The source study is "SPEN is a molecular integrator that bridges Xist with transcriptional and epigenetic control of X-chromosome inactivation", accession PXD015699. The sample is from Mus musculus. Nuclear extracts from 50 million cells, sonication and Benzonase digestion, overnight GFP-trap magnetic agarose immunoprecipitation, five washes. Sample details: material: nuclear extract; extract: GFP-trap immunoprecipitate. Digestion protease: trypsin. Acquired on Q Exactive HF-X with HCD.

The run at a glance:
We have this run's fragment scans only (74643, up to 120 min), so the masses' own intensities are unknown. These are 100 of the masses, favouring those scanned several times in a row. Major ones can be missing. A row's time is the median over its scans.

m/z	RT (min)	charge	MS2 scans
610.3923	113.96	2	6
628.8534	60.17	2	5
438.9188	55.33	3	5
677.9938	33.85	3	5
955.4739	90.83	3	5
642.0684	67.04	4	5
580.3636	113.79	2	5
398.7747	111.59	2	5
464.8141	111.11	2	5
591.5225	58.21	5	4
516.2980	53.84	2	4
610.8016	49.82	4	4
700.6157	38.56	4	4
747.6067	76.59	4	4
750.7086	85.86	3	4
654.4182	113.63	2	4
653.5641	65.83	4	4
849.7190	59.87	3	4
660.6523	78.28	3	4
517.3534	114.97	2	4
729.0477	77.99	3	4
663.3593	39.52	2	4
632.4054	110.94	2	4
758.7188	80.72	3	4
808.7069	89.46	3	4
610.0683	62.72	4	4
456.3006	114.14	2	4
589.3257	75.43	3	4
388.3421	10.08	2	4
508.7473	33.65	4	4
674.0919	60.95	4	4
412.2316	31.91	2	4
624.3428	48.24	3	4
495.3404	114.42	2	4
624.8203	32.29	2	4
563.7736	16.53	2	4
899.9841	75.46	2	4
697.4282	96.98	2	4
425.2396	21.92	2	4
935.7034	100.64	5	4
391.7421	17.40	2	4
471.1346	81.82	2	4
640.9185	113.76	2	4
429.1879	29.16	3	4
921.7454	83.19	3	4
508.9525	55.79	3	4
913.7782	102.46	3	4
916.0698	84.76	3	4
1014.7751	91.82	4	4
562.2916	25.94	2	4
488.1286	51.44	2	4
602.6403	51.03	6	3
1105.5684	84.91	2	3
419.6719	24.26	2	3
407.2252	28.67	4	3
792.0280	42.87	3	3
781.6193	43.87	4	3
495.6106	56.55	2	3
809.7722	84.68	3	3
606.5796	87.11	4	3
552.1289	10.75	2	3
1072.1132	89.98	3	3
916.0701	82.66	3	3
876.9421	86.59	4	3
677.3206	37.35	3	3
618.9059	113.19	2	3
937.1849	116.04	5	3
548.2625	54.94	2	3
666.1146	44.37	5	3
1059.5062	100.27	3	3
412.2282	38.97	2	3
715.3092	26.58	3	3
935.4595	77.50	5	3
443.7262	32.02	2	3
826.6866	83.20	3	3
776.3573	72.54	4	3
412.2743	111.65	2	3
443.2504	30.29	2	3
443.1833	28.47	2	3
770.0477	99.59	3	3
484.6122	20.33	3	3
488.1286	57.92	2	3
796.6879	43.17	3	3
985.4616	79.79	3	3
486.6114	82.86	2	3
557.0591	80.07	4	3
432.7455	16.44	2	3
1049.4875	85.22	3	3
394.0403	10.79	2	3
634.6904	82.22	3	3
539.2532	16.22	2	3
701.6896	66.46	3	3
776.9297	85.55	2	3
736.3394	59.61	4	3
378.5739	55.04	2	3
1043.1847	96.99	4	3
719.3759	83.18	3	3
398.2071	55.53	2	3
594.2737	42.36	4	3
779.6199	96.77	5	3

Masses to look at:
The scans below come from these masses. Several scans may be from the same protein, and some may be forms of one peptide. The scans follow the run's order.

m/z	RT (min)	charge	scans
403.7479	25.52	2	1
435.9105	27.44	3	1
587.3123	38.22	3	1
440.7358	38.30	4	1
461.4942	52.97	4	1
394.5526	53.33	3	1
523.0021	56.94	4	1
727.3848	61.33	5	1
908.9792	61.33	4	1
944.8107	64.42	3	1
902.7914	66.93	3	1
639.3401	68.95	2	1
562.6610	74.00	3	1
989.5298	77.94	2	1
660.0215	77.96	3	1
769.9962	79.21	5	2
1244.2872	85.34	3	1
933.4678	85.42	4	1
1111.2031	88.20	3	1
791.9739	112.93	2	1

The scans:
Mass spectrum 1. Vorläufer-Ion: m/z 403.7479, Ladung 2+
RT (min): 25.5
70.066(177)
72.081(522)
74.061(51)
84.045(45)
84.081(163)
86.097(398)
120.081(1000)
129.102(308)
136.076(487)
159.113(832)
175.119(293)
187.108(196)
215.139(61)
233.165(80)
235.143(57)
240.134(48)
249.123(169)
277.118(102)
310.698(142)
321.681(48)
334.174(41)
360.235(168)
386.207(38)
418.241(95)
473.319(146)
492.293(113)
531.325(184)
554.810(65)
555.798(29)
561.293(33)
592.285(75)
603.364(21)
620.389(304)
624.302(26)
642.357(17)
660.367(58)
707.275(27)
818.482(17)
Sequence: SVFIGRK
ID confidence: 0.60
Assignments: y3+ 360.24; y4+ 473.32; y5+ 620.39; y5++ 310.70; b2+ 187.11; b3+ 334.17; y1-H2O+ 129.10; y5-NH3+ 603.36; a2+ 159.11; immonium V 72.08; immonium K-NH3 84.08; immonium L/I 86.10; immonium F 120.08

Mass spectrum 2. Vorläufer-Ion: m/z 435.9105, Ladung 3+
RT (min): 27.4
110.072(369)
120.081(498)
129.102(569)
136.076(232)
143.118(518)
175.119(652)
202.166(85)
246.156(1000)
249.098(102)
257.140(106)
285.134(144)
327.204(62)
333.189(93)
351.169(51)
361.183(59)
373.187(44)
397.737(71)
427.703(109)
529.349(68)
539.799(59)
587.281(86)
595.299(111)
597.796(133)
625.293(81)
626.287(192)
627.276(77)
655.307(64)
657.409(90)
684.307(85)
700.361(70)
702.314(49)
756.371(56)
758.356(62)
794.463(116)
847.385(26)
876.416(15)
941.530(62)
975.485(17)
Sequence: VQHFHQQLLR
ID confidence: 0.99
Assignments: y1+ 175.12; y4+ 529.35; y5+ 657.41; y6+ 794.46; y6++ 397.74; y7+ 941.53; y8++ 539.80; immonium H 110.07; immonium F 120.08

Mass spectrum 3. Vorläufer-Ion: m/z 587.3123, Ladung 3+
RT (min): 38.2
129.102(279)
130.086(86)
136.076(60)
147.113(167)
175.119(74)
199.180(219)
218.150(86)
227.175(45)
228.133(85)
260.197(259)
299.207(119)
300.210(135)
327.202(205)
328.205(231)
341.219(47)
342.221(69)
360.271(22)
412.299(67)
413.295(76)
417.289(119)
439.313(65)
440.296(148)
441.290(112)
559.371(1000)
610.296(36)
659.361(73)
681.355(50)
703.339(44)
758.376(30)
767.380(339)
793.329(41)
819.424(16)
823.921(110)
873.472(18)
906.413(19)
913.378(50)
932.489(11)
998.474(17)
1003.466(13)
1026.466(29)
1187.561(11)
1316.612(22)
Sequence: LLGDEEKRPFVEEAK
ID confidence: 0.90
Assignments: y1+ 147.11; y2+ 218.15; y7+ 819.42; y11++ 681.36; y13++ 767.38; y14++ 823.92; b2+ 227.18; y1-H2O+ 129.10; y1-NH3+ 130.09; y13-H2O++ 758.38; a2+ 199.18

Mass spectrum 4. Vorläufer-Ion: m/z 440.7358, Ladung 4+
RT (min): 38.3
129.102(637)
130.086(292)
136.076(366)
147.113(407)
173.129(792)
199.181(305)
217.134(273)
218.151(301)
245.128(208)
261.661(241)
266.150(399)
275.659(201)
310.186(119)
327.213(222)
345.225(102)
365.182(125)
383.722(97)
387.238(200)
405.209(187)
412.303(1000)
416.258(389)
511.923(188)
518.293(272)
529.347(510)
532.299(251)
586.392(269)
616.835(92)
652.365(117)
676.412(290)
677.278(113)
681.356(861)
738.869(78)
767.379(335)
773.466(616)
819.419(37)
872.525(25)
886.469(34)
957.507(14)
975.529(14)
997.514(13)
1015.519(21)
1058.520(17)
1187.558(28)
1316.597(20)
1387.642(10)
Same neutral mass as scan 3, at another charge and at about the same time. Recurring here: that scan's y1+, y2+, y7+, y11++ and y13++.
Sequence: LLGDEEKRPFVEEAK
ID confidence: 0.99
Assignments: y1+ 147.11; y2+ 218.15; y7+ 819.42; y8+ 975.53; y10++ 616.84; y11++ 681.36; y12++ 738.87; y13++ 767.38; y13+++ 511.92; y1-H2O+ 129.10; y1-NH3+ 130.09; y8-H2O+ 957.51; a2+ 199.18
Apparently also in the isolation window: HGQKVPFLAVAR (3+, m/z 441.59): y3+ 345.23; y5+ 529.35; y6+ 676.41; y7+ 773.47

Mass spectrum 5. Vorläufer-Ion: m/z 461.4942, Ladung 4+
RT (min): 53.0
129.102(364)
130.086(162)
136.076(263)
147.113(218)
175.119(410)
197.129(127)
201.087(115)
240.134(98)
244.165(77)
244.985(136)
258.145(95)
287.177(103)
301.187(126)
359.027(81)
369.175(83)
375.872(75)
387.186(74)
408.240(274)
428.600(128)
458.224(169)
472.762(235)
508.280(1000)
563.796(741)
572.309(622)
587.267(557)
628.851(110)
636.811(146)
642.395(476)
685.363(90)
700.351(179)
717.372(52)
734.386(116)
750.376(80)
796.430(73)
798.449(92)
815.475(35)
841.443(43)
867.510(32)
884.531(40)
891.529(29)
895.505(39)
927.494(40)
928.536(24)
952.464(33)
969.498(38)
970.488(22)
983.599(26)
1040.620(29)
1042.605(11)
Sequence: KEEAEIQAELERLER
ID confidence: 0.99
Assignments: y1+ 175.12; y4++ 287.18; y6+ 815.48; y6++ 408.24; y7++ 472.76; y8++ 508.28; y9++ 572.31; y10++ 628.85; b2+ 258.15; b3+ 387.19; b4+ 458.22; b5+ 587.27; b6+ 700.35; y5-NH3+ 685.36; y6-NH3+ 798.45; y7-NH3+ 927.49; y9-NH3++ 563.80; b2-H2O+ 240.13; b3-H2O+ 369.18; internal-EA 201.09

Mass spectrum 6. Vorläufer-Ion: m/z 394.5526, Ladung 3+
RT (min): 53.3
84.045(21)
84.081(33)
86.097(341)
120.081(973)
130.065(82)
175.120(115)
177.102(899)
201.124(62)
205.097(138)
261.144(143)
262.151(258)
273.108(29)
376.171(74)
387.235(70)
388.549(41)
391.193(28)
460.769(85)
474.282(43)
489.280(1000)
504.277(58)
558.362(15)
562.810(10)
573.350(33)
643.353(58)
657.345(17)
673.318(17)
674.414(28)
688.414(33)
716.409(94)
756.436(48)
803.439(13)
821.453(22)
Sequence: GFGFIRLESR
ID confidence: 0.99
Assignments: y1+ 175.12; y2+ 262.15; y3+ 391.19; y4+ 504.28; y6++ 387.24; y7++ 460.77; y8++ 489.28; y9++ 562.81; b2+ 205.10; y5-NH3+ 643.35; y6-NH3+ 756.44; a2+ 177.10; precursor-H2O+++ 388.55; internal-GFIR 474.28; immonium E-H2O 84.05; immonium L/I 86.10; immonium F 120.08

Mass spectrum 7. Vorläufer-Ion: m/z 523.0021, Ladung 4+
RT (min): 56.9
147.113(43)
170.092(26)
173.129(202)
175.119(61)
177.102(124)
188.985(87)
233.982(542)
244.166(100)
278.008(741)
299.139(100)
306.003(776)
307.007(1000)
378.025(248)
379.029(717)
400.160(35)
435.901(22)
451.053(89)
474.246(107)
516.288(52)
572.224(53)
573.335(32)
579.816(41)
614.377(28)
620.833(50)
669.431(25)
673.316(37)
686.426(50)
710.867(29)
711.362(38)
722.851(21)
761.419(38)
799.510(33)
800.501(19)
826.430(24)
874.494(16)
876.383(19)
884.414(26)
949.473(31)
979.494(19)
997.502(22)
Sequence: [Gln->pyro-Glu]-QRAEESDQTVDIASCKTPK
ID confidence: 0.40
Assignments: y1+ 147.11; y2+ 244.17; b3++ 170.09; b7++ 400.16

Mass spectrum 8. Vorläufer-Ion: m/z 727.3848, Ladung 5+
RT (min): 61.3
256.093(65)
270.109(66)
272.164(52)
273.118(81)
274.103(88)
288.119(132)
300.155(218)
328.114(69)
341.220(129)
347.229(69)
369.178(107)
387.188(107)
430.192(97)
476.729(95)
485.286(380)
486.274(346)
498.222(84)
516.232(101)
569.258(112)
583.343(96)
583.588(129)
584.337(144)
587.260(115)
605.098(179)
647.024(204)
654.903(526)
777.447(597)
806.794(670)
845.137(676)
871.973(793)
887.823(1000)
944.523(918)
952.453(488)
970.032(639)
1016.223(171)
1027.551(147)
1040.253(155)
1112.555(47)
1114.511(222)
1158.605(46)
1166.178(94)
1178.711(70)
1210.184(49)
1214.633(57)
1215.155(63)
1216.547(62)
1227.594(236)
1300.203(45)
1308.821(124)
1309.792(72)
Sequence: LGESEASQGIEDSPFQHSPLSKPIVRPAAGSLLSK
ID confidence: 0.90
Assignments: y3+ 347.23; y13+ 1308.82; y13++ 654.90; y22+++ 777.45; y25+++ 887.82; y27+++ 944.52; y29+++ 1016.22; b3+ 300.16; b4+ 387.19; b5+ 516.23; b6+ 587.26; b12+ 1216.55; b4-H2O+ 369.18; b5-H2O+ 498.22; b6-H2O+ 569.26; a3+ 272.16; internal-GES-H2O 256.09; internal-SEA-H2O 270.11; internal-SQG 273.12; internal-GES 274.10; internal-SEA 288.12

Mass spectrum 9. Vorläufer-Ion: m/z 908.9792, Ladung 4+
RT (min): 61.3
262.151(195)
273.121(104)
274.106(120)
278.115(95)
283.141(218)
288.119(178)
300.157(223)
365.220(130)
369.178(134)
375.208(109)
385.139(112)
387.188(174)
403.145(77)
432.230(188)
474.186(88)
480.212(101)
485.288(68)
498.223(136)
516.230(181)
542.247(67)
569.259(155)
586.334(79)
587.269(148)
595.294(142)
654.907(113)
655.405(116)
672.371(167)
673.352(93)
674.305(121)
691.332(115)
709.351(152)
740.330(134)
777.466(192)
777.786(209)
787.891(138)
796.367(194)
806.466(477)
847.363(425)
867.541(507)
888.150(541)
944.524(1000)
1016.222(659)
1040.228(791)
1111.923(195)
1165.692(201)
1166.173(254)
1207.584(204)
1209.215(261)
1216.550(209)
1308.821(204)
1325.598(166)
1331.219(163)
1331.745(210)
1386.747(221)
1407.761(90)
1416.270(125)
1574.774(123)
The same neutral mass as scan 8, in a different charge state and at about the same time. Recurring here: scan 8's b4+, b5+, b6+, b12+, y13+, y13++, y27+++ and y29+++.
Sequence: LGESEASQGIEDSPFQHSPLSKPIVRPAAGSLLSK
ID confidence: 0.90
Assignments: y13+ 1308.82; y13++ 654.91; y17++ 867.54; y22++ 1165.69; y22+++ 777.47; y23+++ 806.47; y25++ 1331.22; y27++ 1416.27; y27+++ 944.52; y29+++ 1016.22; y32+++ 1111.92; b3+ 300.16; b4+ 387.19; b5+ 516.23; b6+ 587.27; b7+ 674.31; b12+ 1216.55; y27-NH3++ 1407.76; b4-H2O+ 369.18; b5-H2O+ 498.22; b6-H2O+ 569.26; internal-SQG 273.12; internal-GES 274.11; internal-SEA 288.12; internal-GESE 403.15; y13++ isotope 655.41

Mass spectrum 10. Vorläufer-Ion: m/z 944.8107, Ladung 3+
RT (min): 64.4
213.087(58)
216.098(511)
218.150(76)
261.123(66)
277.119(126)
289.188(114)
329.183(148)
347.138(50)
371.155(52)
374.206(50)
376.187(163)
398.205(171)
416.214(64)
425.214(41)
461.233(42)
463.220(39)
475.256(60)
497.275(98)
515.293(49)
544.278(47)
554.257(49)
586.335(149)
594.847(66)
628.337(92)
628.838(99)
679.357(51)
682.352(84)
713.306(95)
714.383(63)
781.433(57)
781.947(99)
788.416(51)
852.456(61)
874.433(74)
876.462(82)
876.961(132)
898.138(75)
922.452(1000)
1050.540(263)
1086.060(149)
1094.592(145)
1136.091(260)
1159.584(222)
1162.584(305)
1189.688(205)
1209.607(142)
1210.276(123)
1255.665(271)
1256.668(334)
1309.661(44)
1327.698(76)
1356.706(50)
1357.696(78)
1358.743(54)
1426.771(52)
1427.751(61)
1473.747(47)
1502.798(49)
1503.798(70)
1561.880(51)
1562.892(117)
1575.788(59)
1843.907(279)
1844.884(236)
Sequence: SQLSVFEVVPGTDQVDHAAAVKEYSR
ID confidence: 0.90
Assignments: y3+ 425.21; y4+ 554.26; y5+ 682.35; y6+ 781.43; y7+ 852.46; y13+ 1473.75; y17+ 1843.91; y17++ 922.45; y20++ 1086.06; y21++ 1159.58; b2+ 216.10; b3+ 329.18; b4+ 416.21; y12-H2O+ 1327.70; b4-H2O+ 398.21; b5-H2O+ 497.28; internal-PGTD 371.16; internal-VFE 376.19; internal-SVFE 463.22; internal-VFEV 475.26

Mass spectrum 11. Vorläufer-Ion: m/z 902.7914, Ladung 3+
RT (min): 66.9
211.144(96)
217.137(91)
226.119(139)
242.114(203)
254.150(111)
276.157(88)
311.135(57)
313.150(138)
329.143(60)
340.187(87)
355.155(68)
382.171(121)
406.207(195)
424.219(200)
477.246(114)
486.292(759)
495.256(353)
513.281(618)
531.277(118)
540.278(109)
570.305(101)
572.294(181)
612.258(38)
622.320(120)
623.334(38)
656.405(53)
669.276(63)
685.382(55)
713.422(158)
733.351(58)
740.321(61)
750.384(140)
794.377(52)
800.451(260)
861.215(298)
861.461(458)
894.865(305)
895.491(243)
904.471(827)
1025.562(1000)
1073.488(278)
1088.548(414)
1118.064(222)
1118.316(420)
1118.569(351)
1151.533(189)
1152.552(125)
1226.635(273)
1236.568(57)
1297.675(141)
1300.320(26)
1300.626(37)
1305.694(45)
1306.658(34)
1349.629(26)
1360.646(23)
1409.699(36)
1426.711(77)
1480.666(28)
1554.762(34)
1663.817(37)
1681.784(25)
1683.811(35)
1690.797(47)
Sequence: ASTASLPLGPQEQEAGGSPGASGGLPLEK
ID confidence: 0.90
Assignments: y2+ 276.16; y4+ 486.29; y6+ 656.41; y7+ 713.42; y8+ 800.45; y11+ 1025.56; y11++ 513.28; y14+ 1226.64; y15+ 1297.68; y16+ 1426.71; y17+ 1554.76; y18+ 1683.81; y23++ 1088.55; b6+ 531.28; b10+ 895.49; b14+ 1409.70; b18+ 1681.78; b3-H2O+ 242.11; b4-H2O+ 313.15; b18-H2O+ 1663.82; internal-LP 211.14; internal-PQ 226.12; internal-QEA-H2O 311.14; internal-QEA 329.14; internal-PLE 340.19; internal-PQEQE 612.26; internal-PLGPQE 622.32

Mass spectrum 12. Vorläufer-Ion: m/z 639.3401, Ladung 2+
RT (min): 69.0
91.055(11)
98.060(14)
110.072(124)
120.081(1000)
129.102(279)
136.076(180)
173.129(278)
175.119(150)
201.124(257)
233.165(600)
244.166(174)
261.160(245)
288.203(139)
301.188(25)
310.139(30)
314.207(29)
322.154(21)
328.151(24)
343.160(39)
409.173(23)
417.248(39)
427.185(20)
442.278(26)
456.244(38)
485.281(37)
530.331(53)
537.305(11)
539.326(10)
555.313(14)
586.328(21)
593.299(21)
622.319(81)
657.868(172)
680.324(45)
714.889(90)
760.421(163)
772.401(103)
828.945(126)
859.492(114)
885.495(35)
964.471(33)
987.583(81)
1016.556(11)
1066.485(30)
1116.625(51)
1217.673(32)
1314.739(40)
Sequence: SLLNGLSSFDPK
ID confidence: 0.99
Assignments: y2+ 244.17; y5+ 593.30; y6+ 680.32; y9+ 964.47; b2+ 201.12; b3+ 314.21; y1-H2O+ 129.10; a2+ 173.13; immonium F 120.08
Apparently also in the isolation window: FLIDNPTEKVTEIELR (3+, m/z 639.68): y1+ 175.12; b2+ 261.16; y2+ 288.20; y3+ 417.25; y4+ 530.33; y6+ 760.42; y7+ 859.49; y8+ 987.58; y9+ 1116.63; y10+ 1217.67

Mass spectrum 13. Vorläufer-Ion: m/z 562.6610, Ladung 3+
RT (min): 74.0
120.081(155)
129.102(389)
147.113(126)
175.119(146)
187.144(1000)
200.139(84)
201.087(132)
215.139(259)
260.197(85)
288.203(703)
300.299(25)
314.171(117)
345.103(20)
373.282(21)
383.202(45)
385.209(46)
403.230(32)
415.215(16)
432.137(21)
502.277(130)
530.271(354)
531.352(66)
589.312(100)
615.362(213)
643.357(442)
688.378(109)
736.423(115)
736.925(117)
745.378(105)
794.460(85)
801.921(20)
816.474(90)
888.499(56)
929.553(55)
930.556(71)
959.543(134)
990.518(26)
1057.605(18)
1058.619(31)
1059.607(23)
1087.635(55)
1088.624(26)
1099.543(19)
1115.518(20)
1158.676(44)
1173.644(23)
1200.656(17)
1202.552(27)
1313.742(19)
Sequence: TLAEIAKAELDGTILK
ID confidence: 0.99
Assignments: y1+ 147.11; y2+ 260.20; y3+ 373.28; y3++ 187.14; y5+ 531.35; y8+ 888.50; y9+ 959.54; y10+ 1087.64; y11+ 1158.68; y14++ 736.42; b2+ 215.14; b4+ 415.22; y1-H2O+ 129.10; internal-LAE 314.17; internal-AEIA 385.21; y14++ isotope 736.93

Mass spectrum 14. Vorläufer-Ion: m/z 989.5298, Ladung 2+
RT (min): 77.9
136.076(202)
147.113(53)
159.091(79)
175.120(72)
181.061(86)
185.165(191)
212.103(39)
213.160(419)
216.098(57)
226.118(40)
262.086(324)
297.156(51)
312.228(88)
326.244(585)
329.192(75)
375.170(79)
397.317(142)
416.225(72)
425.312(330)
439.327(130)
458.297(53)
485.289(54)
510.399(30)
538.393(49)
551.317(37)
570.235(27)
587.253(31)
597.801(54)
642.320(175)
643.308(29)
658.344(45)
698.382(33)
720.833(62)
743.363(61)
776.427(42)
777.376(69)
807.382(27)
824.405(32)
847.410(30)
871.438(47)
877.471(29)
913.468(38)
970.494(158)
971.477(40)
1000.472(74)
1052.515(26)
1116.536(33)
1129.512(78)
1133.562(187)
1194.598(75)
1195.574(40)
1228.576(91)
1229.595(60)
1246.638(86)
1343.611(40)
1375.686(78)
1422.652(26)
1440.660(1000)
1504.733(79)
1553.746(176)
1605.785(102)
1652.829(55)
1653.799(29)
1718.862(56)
Sequence: LVLVLPDVEEQTPESPGR
ID confidence: 0.99
Assignments: y1+ 175.12; y3+ 329.19; y4+ 416.23; y6+ 642.32; y7+ 743.36; y9+ 1000.47; y10+ 1129.51; y11+ 1228.58; y12+ 1343.61; y13+ 1440.66; y13++ 720.83; y14+ 1553.75; y14++ 777.38; y15+ 1652.83; b2+ 213.16; b3+ 326.24; b4+ 425.31; b5+ 538.39; y13-H2O+ 1422.65; a2+ 185.17; a4+ 397.32; a5+ 510.40; internal-VLV 312.23
Apparently also in the isolation window: NM[Oxidation]LTEELYGNTFQLYK (2+, m/z 990.47): y1+ 147.11; b2+ 262.09; b3+ 375.17; y4+ 551.32; y8+ 970.49; y9+ 1133.56; y11+ 1375.69; y12+ 1504.73; y13+ 1605.79; y14+ 1718.86

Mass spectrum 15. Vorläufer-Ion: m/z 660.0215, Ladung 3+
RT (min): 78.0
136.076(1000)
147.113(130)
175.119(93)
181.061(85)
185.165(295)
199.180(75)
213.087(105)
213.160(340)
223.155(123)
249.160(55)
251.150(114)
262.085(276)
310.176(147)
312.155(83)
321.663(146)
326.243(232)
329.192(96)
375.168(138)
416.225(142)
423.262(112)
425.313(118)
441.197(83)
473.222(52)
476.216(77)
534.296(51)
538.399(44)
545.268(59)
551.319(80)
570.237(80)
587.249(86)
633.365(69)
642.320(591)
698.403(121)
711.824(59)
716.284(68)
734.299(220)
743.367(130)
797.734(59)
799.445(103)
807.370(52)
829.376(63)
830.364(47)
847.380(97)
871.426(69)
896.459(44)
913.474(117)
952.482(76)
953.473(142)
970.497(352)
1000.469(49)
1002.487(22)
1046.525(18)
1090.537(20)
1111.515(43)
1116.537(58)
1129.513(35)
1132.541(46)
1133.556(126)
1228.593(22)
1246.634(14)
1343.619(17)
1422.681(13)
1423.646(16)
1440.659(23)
Same neutral mass as scan 14, in a different charge state and at about the same time. Shared peaks include scan 14's y3+, y4+, y6+, y7+, y9+, y10+, y12+ and y13+.
Sequence: LVLVLPDVEEQTPESPGR
ID confidence: 0.99
Assignments: y1+ 175.12; y3+ 329.19; y4+ 416.23; y5+ 545.27; y6+ 642.32; y6++ 321.66; y7+ 743.37; y8+ 871.43; y9+ 1000.47; y10+ 1129.51; y12+ 1343.62; y13+ 1440.66; b2+ 213.16; b3+ 326.24; b4+ 425.31; b5+ 538.40; y13-H2O++ 711.82; a2+ 185.17; internal-PDV 312.16; internal-PDVE 441.20; internal-PDVEE 570.24
Apparently also in the isolation window: NM[Oxidation]LTEELYGNTFQLYK (3+, m/z 660.65): y1+ 147.11; b2+ 262.09; y2+ 310.18; b3+ 375.17; y3+ 423.26; b4+ 476.22; y4+ 551.32; b6+ 734.30; y7+ 913.47; y8+ 970.50; y9+ 1133.56

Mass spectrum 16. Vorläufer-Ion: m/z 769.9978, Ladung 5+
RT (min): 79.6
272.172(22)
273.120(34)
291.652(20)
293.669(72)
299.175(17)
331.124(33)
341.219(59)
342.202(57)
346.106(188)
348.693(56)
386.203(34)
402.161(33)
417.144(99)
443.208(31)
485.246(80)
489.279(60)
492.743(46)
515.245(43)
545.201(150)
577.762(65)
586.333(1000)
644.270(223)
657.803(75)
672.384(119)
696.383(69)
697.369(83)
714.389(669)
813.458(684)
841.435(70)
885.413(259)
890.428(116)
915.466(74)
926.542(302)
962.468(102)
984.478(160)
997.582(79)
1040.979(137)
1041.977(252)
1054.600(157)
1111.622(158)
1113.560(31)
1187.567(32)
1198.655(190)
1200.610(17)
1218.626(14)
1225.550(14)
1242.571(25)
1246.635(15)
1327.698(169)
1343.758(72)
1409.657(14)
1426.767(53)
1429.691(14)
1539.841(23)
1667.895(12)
Sequence: RAEQPLYGLDGSAAKEASEEQSALPTLMSVMLAKPR at M+1
ID confidence: 0.60
Assignments: y2+ 272.17; y12+ 1343.76; y12++ 672.38; b4+ 485.25; b5++ 291.65; b8+ 915.47; b11+ 1200.61; b14+ 1429.69; b7-NH3+ 841.44

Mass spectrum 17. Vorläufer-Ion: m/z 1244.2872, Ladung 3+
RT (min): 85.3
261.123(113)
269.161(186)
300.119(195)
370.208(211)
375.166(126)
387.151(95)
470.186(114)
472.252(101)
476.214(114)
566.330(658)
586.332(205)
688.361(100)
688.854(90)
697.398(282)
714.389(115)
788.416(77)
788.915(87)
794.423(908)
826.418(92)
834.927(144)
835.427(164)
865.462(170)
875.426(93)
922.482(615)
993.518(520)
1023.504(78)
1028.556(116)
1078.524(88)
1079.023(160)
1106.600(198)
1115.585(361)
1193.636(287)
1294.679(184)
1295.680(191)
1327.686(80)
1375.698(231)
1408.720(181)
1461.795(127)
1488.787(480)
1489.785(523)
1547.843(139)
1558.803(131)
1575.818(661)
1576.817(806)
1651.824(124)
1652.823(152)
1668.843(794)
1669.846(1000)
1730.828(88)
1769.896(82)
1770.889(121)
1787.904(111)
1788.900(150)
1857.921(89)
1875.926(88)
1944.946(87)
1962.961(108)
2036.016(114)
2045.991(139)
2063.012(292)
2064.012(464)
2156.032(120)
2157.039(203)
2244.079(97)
Sequence: LQGELRPSFSPYLSPDSSTPYNTSLAGAPMPVTHL
ID confidence: 0.99
Assignments: y2+ 269.16; y3+ 370.21; y5+ 566.33; y7+ 794.42; y8+ 865.46; y9+ 922.48; y10+ 993.52; y11+ 1106.60; y12+ 1193.64; y13+ 1294.68; y14+ 1408.72; y16+ 1668.84; y16++ 834.93; y17+ 1769.90; y21+ 2156.03; y21++ 1078.52; b6+ 697.40; b9+ 1028.56; b10+ 1115.59; b12+ 1375.70; b12++ 688.36; b13+ 1488.79; b14+ 1575.82; b14++ 788.42; b16+ 1787.90; b19+ 2063.01; y16-NH3+ 1651.82; y16-NH3++ 826.42; b14-NH3+ 1558.80; b16-NH3+ 1770.89; b17-NH3+ 1857.92; b18-NH3+ 1944.95; b19-NH3+ 2045.99; b19-NH3++ 1023.50; internal-PY 261.12; internal-SPD 300.12; internal-PYN 375.17; internal-SPDS 387.15; internal-TPYN 476.21; b14++ isotope 788.92; y16++ isotope 835.43; y21++ isotope 1079.02; y13+ isotope 1295.68; b13+ isotope 1489.79; b14+ isotope 1576.82; y16-NH3+ isotope 1652.82; y16+ isotope 1669.85; b16+ isotope 1788.90; b19+ isotope 2064.01; y21+ isotope 2157.04

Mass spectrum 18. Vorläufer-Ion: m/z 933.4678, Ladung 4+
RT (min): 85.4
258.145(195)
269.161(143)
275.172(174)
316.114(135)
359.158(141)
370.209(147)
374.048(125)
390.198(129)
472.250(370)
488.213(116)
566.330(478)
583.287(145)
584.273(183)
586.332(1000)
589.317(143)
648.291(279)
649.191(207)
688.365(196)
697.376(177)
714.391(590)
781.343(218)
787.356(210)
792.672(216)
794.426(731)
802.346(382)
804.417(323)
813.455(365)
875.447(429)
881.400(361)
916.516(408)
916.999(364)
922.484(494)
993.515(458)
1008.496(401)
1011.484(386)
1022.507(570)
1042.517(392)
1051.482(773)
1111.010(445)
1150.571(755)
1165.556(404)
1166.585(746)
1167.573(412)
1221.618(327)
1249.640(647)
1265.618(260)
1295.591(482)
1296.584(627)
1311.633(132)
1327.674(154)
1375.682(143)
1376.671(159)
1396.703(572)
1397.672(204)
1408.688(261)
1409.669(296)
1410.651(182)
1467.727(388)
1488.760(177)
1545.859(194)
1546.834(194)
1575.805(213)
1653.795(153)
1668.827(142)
The same neutral mass as scan 17, at another charge and at about the same time. The peaks in common include scan 17's b14+, y2+, y3+, y5+, y7+, y9+, y10+ and y16+.
Sequence: LQGELRPSFSPYLSPDSSTPYNTSLAGAPMPVTHL
ID confidence: 0.90
Assignments: y2+ 269.16; y3+ 370.21; y5+ 566.33; y6+ 697.38; y7+ 794.43; y9+ 922.48; y10+ 993.52; y16+ 1668.83; b12+ 1375.68; b12++ 688.37; b13+ 1488.76; b14+ 1575.81

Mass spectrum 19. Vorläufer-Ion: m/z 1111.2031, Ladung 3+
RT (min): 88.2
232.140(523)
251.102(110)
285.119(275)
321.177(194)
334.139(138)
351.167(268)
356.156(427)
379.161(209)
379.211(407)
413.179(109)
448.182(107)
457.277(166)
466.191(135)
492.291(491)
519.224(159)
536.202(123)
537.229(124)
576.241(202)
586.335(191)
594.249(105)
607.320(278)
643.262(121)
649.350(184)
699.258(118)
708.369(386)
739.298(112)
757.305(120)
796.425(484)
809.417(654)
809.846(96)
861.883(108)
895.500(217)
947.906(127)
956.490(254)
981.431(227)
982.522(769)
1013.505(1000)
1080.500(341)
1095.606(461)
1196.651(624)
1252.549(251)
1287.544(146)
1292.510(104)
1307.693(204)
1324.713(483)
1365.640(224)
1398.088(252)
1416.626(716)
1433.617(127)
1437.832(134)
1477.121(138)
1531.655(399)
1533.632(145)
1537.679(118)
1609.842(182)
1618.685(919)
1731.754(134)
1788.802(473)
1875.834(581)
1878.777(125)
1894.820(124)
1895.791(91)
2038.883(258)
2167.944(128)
Sequence: VKFTGDDSMVGDIGDNAGDIQTLSVFNTLSSK
ID confidence: 0.90
Assignments: y3+ 321.18; y6+ 649.35; y7+ 796.43; y8+ 895.50; y9+ 982.52; y10+ 1095.61; y11+ 1196.65; y12+ 1324.71; y15+ 1609.84; b9+ 981.43; b10+ 1080.50; b12+ 1252.55; b13+ 1365.64; b15+ 1537.68; b17++ 861.88; b19+ 1894.82; b19++ 947.91; y12-NH3+ 1307.69

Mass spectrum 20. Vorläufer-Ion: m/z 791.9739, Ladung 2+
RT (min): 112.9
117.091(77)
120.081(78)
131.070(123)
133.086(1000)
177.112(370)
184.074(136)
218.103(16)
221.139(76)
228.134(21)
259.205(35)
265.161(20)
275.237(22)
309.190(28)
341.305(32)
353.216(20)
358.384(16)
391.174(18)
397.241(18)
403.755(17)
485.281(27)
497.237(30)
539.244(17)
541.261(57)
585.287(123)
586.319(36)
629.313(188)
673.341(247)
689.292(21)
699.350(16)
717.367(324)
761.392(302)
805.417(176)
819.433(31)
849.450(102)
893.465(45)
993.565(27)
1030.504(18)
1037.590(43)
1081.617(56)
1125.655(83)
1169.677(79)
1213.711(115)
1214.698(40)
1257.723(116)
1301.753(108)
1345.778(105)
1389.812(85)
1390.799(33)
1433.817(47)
Sequence: no peptide assigned

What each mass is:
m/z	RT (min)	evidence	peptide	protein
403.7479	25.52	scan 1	SVFIGRK (uncertain)	Mcm3ap, if the peptide is right
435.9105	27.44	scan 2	VQHFHQQLLR	Mcm3ap
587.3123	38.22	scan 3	LLGDEEKRPFVEEAK	Sox15
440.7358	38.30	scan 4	LLGDEEKRPFVEEAK	Sox15
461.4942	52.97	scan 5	KEEAEIQAELERLER	Tlk2 (or a close relative)
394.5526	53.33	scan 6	GFGFIRLESR	Pspc1
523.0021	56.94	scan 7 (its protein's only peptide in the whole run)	[Gln->pyro-Glu]-QRAEESDQTVDIASCKTPK (only a guess)	Rab20, if the peptide is right (rests on one peptide)
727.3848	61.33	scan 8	LGESEASQGIEDSPFQHSPLSKPIVRPAAGSLLSK	Mcm3ap
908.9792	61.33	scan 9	LGESEASQGIEDSPFQHSPLSKPIVRPAAGSLLSK	Mcm3ap
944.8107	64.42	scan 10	SQLSVFEVVPGTDQVDHAAAVKEYSR	Mcm3ap
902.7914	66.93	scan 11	ASTASLPLGPQEQEAGGSPGASGGLPLEK	Sox15
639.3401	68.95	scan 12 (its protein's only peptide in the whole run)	SLLNGLSSFDPK	Znf750 (rests on one peptide)
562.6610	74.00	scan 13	TLAEIAKAELDGTILK	Pspc1
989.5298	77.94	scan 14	LVLVLPDVEEQTPESPGR	Mcm3ap
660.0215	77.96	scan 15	LVLVLPDVEEQTPESPGR	Mcm3ap
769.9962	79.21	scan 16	RAEQPLYGLDGSAAKEASEEQSALPTLMSVMLAKPR at M+1 (uncertain)	Tlk2, if the peptide is right
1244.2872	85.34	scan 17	LQGELRPSFSPYLSPDSSTPYNTSLAGAPMPVTHL	Sox15
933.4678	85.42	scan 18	LQGELRPSFSPYLSPDSSTPYNTSLAGAPMPVTHL	Sox15
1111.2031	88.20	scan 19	VKFTGDDSMVGDIGDNAGDIQTLSVFNTLSSK	Mcm3ap
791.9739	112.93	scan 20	unlabelled	-

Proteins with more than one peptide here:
- Scans 2, 8, 9, 10, 14, 15 and 19: 5 peptides of Germinal-center associated nuclear protein (Mcm3ap, Q9WUU9). These scans cover residues 514-548, 646-671, 1317-1326, 1354-1371 and 1379-1410 of its 1971 residues. Scan 1 may belong here too.
- Scans 3, 4, 11, 17 and 18: 3 peptides of Transcription factor SOX-15 (Sox15, P43267). These scans cover residues 18-46, 87-101 and 197-231 of its 231 residues.
- Scans 6 and 13: 2 peptides of Paraspeckle component 1 (Pspc1, Q8R326). These scans cover residues 117-142 of its 523 residues.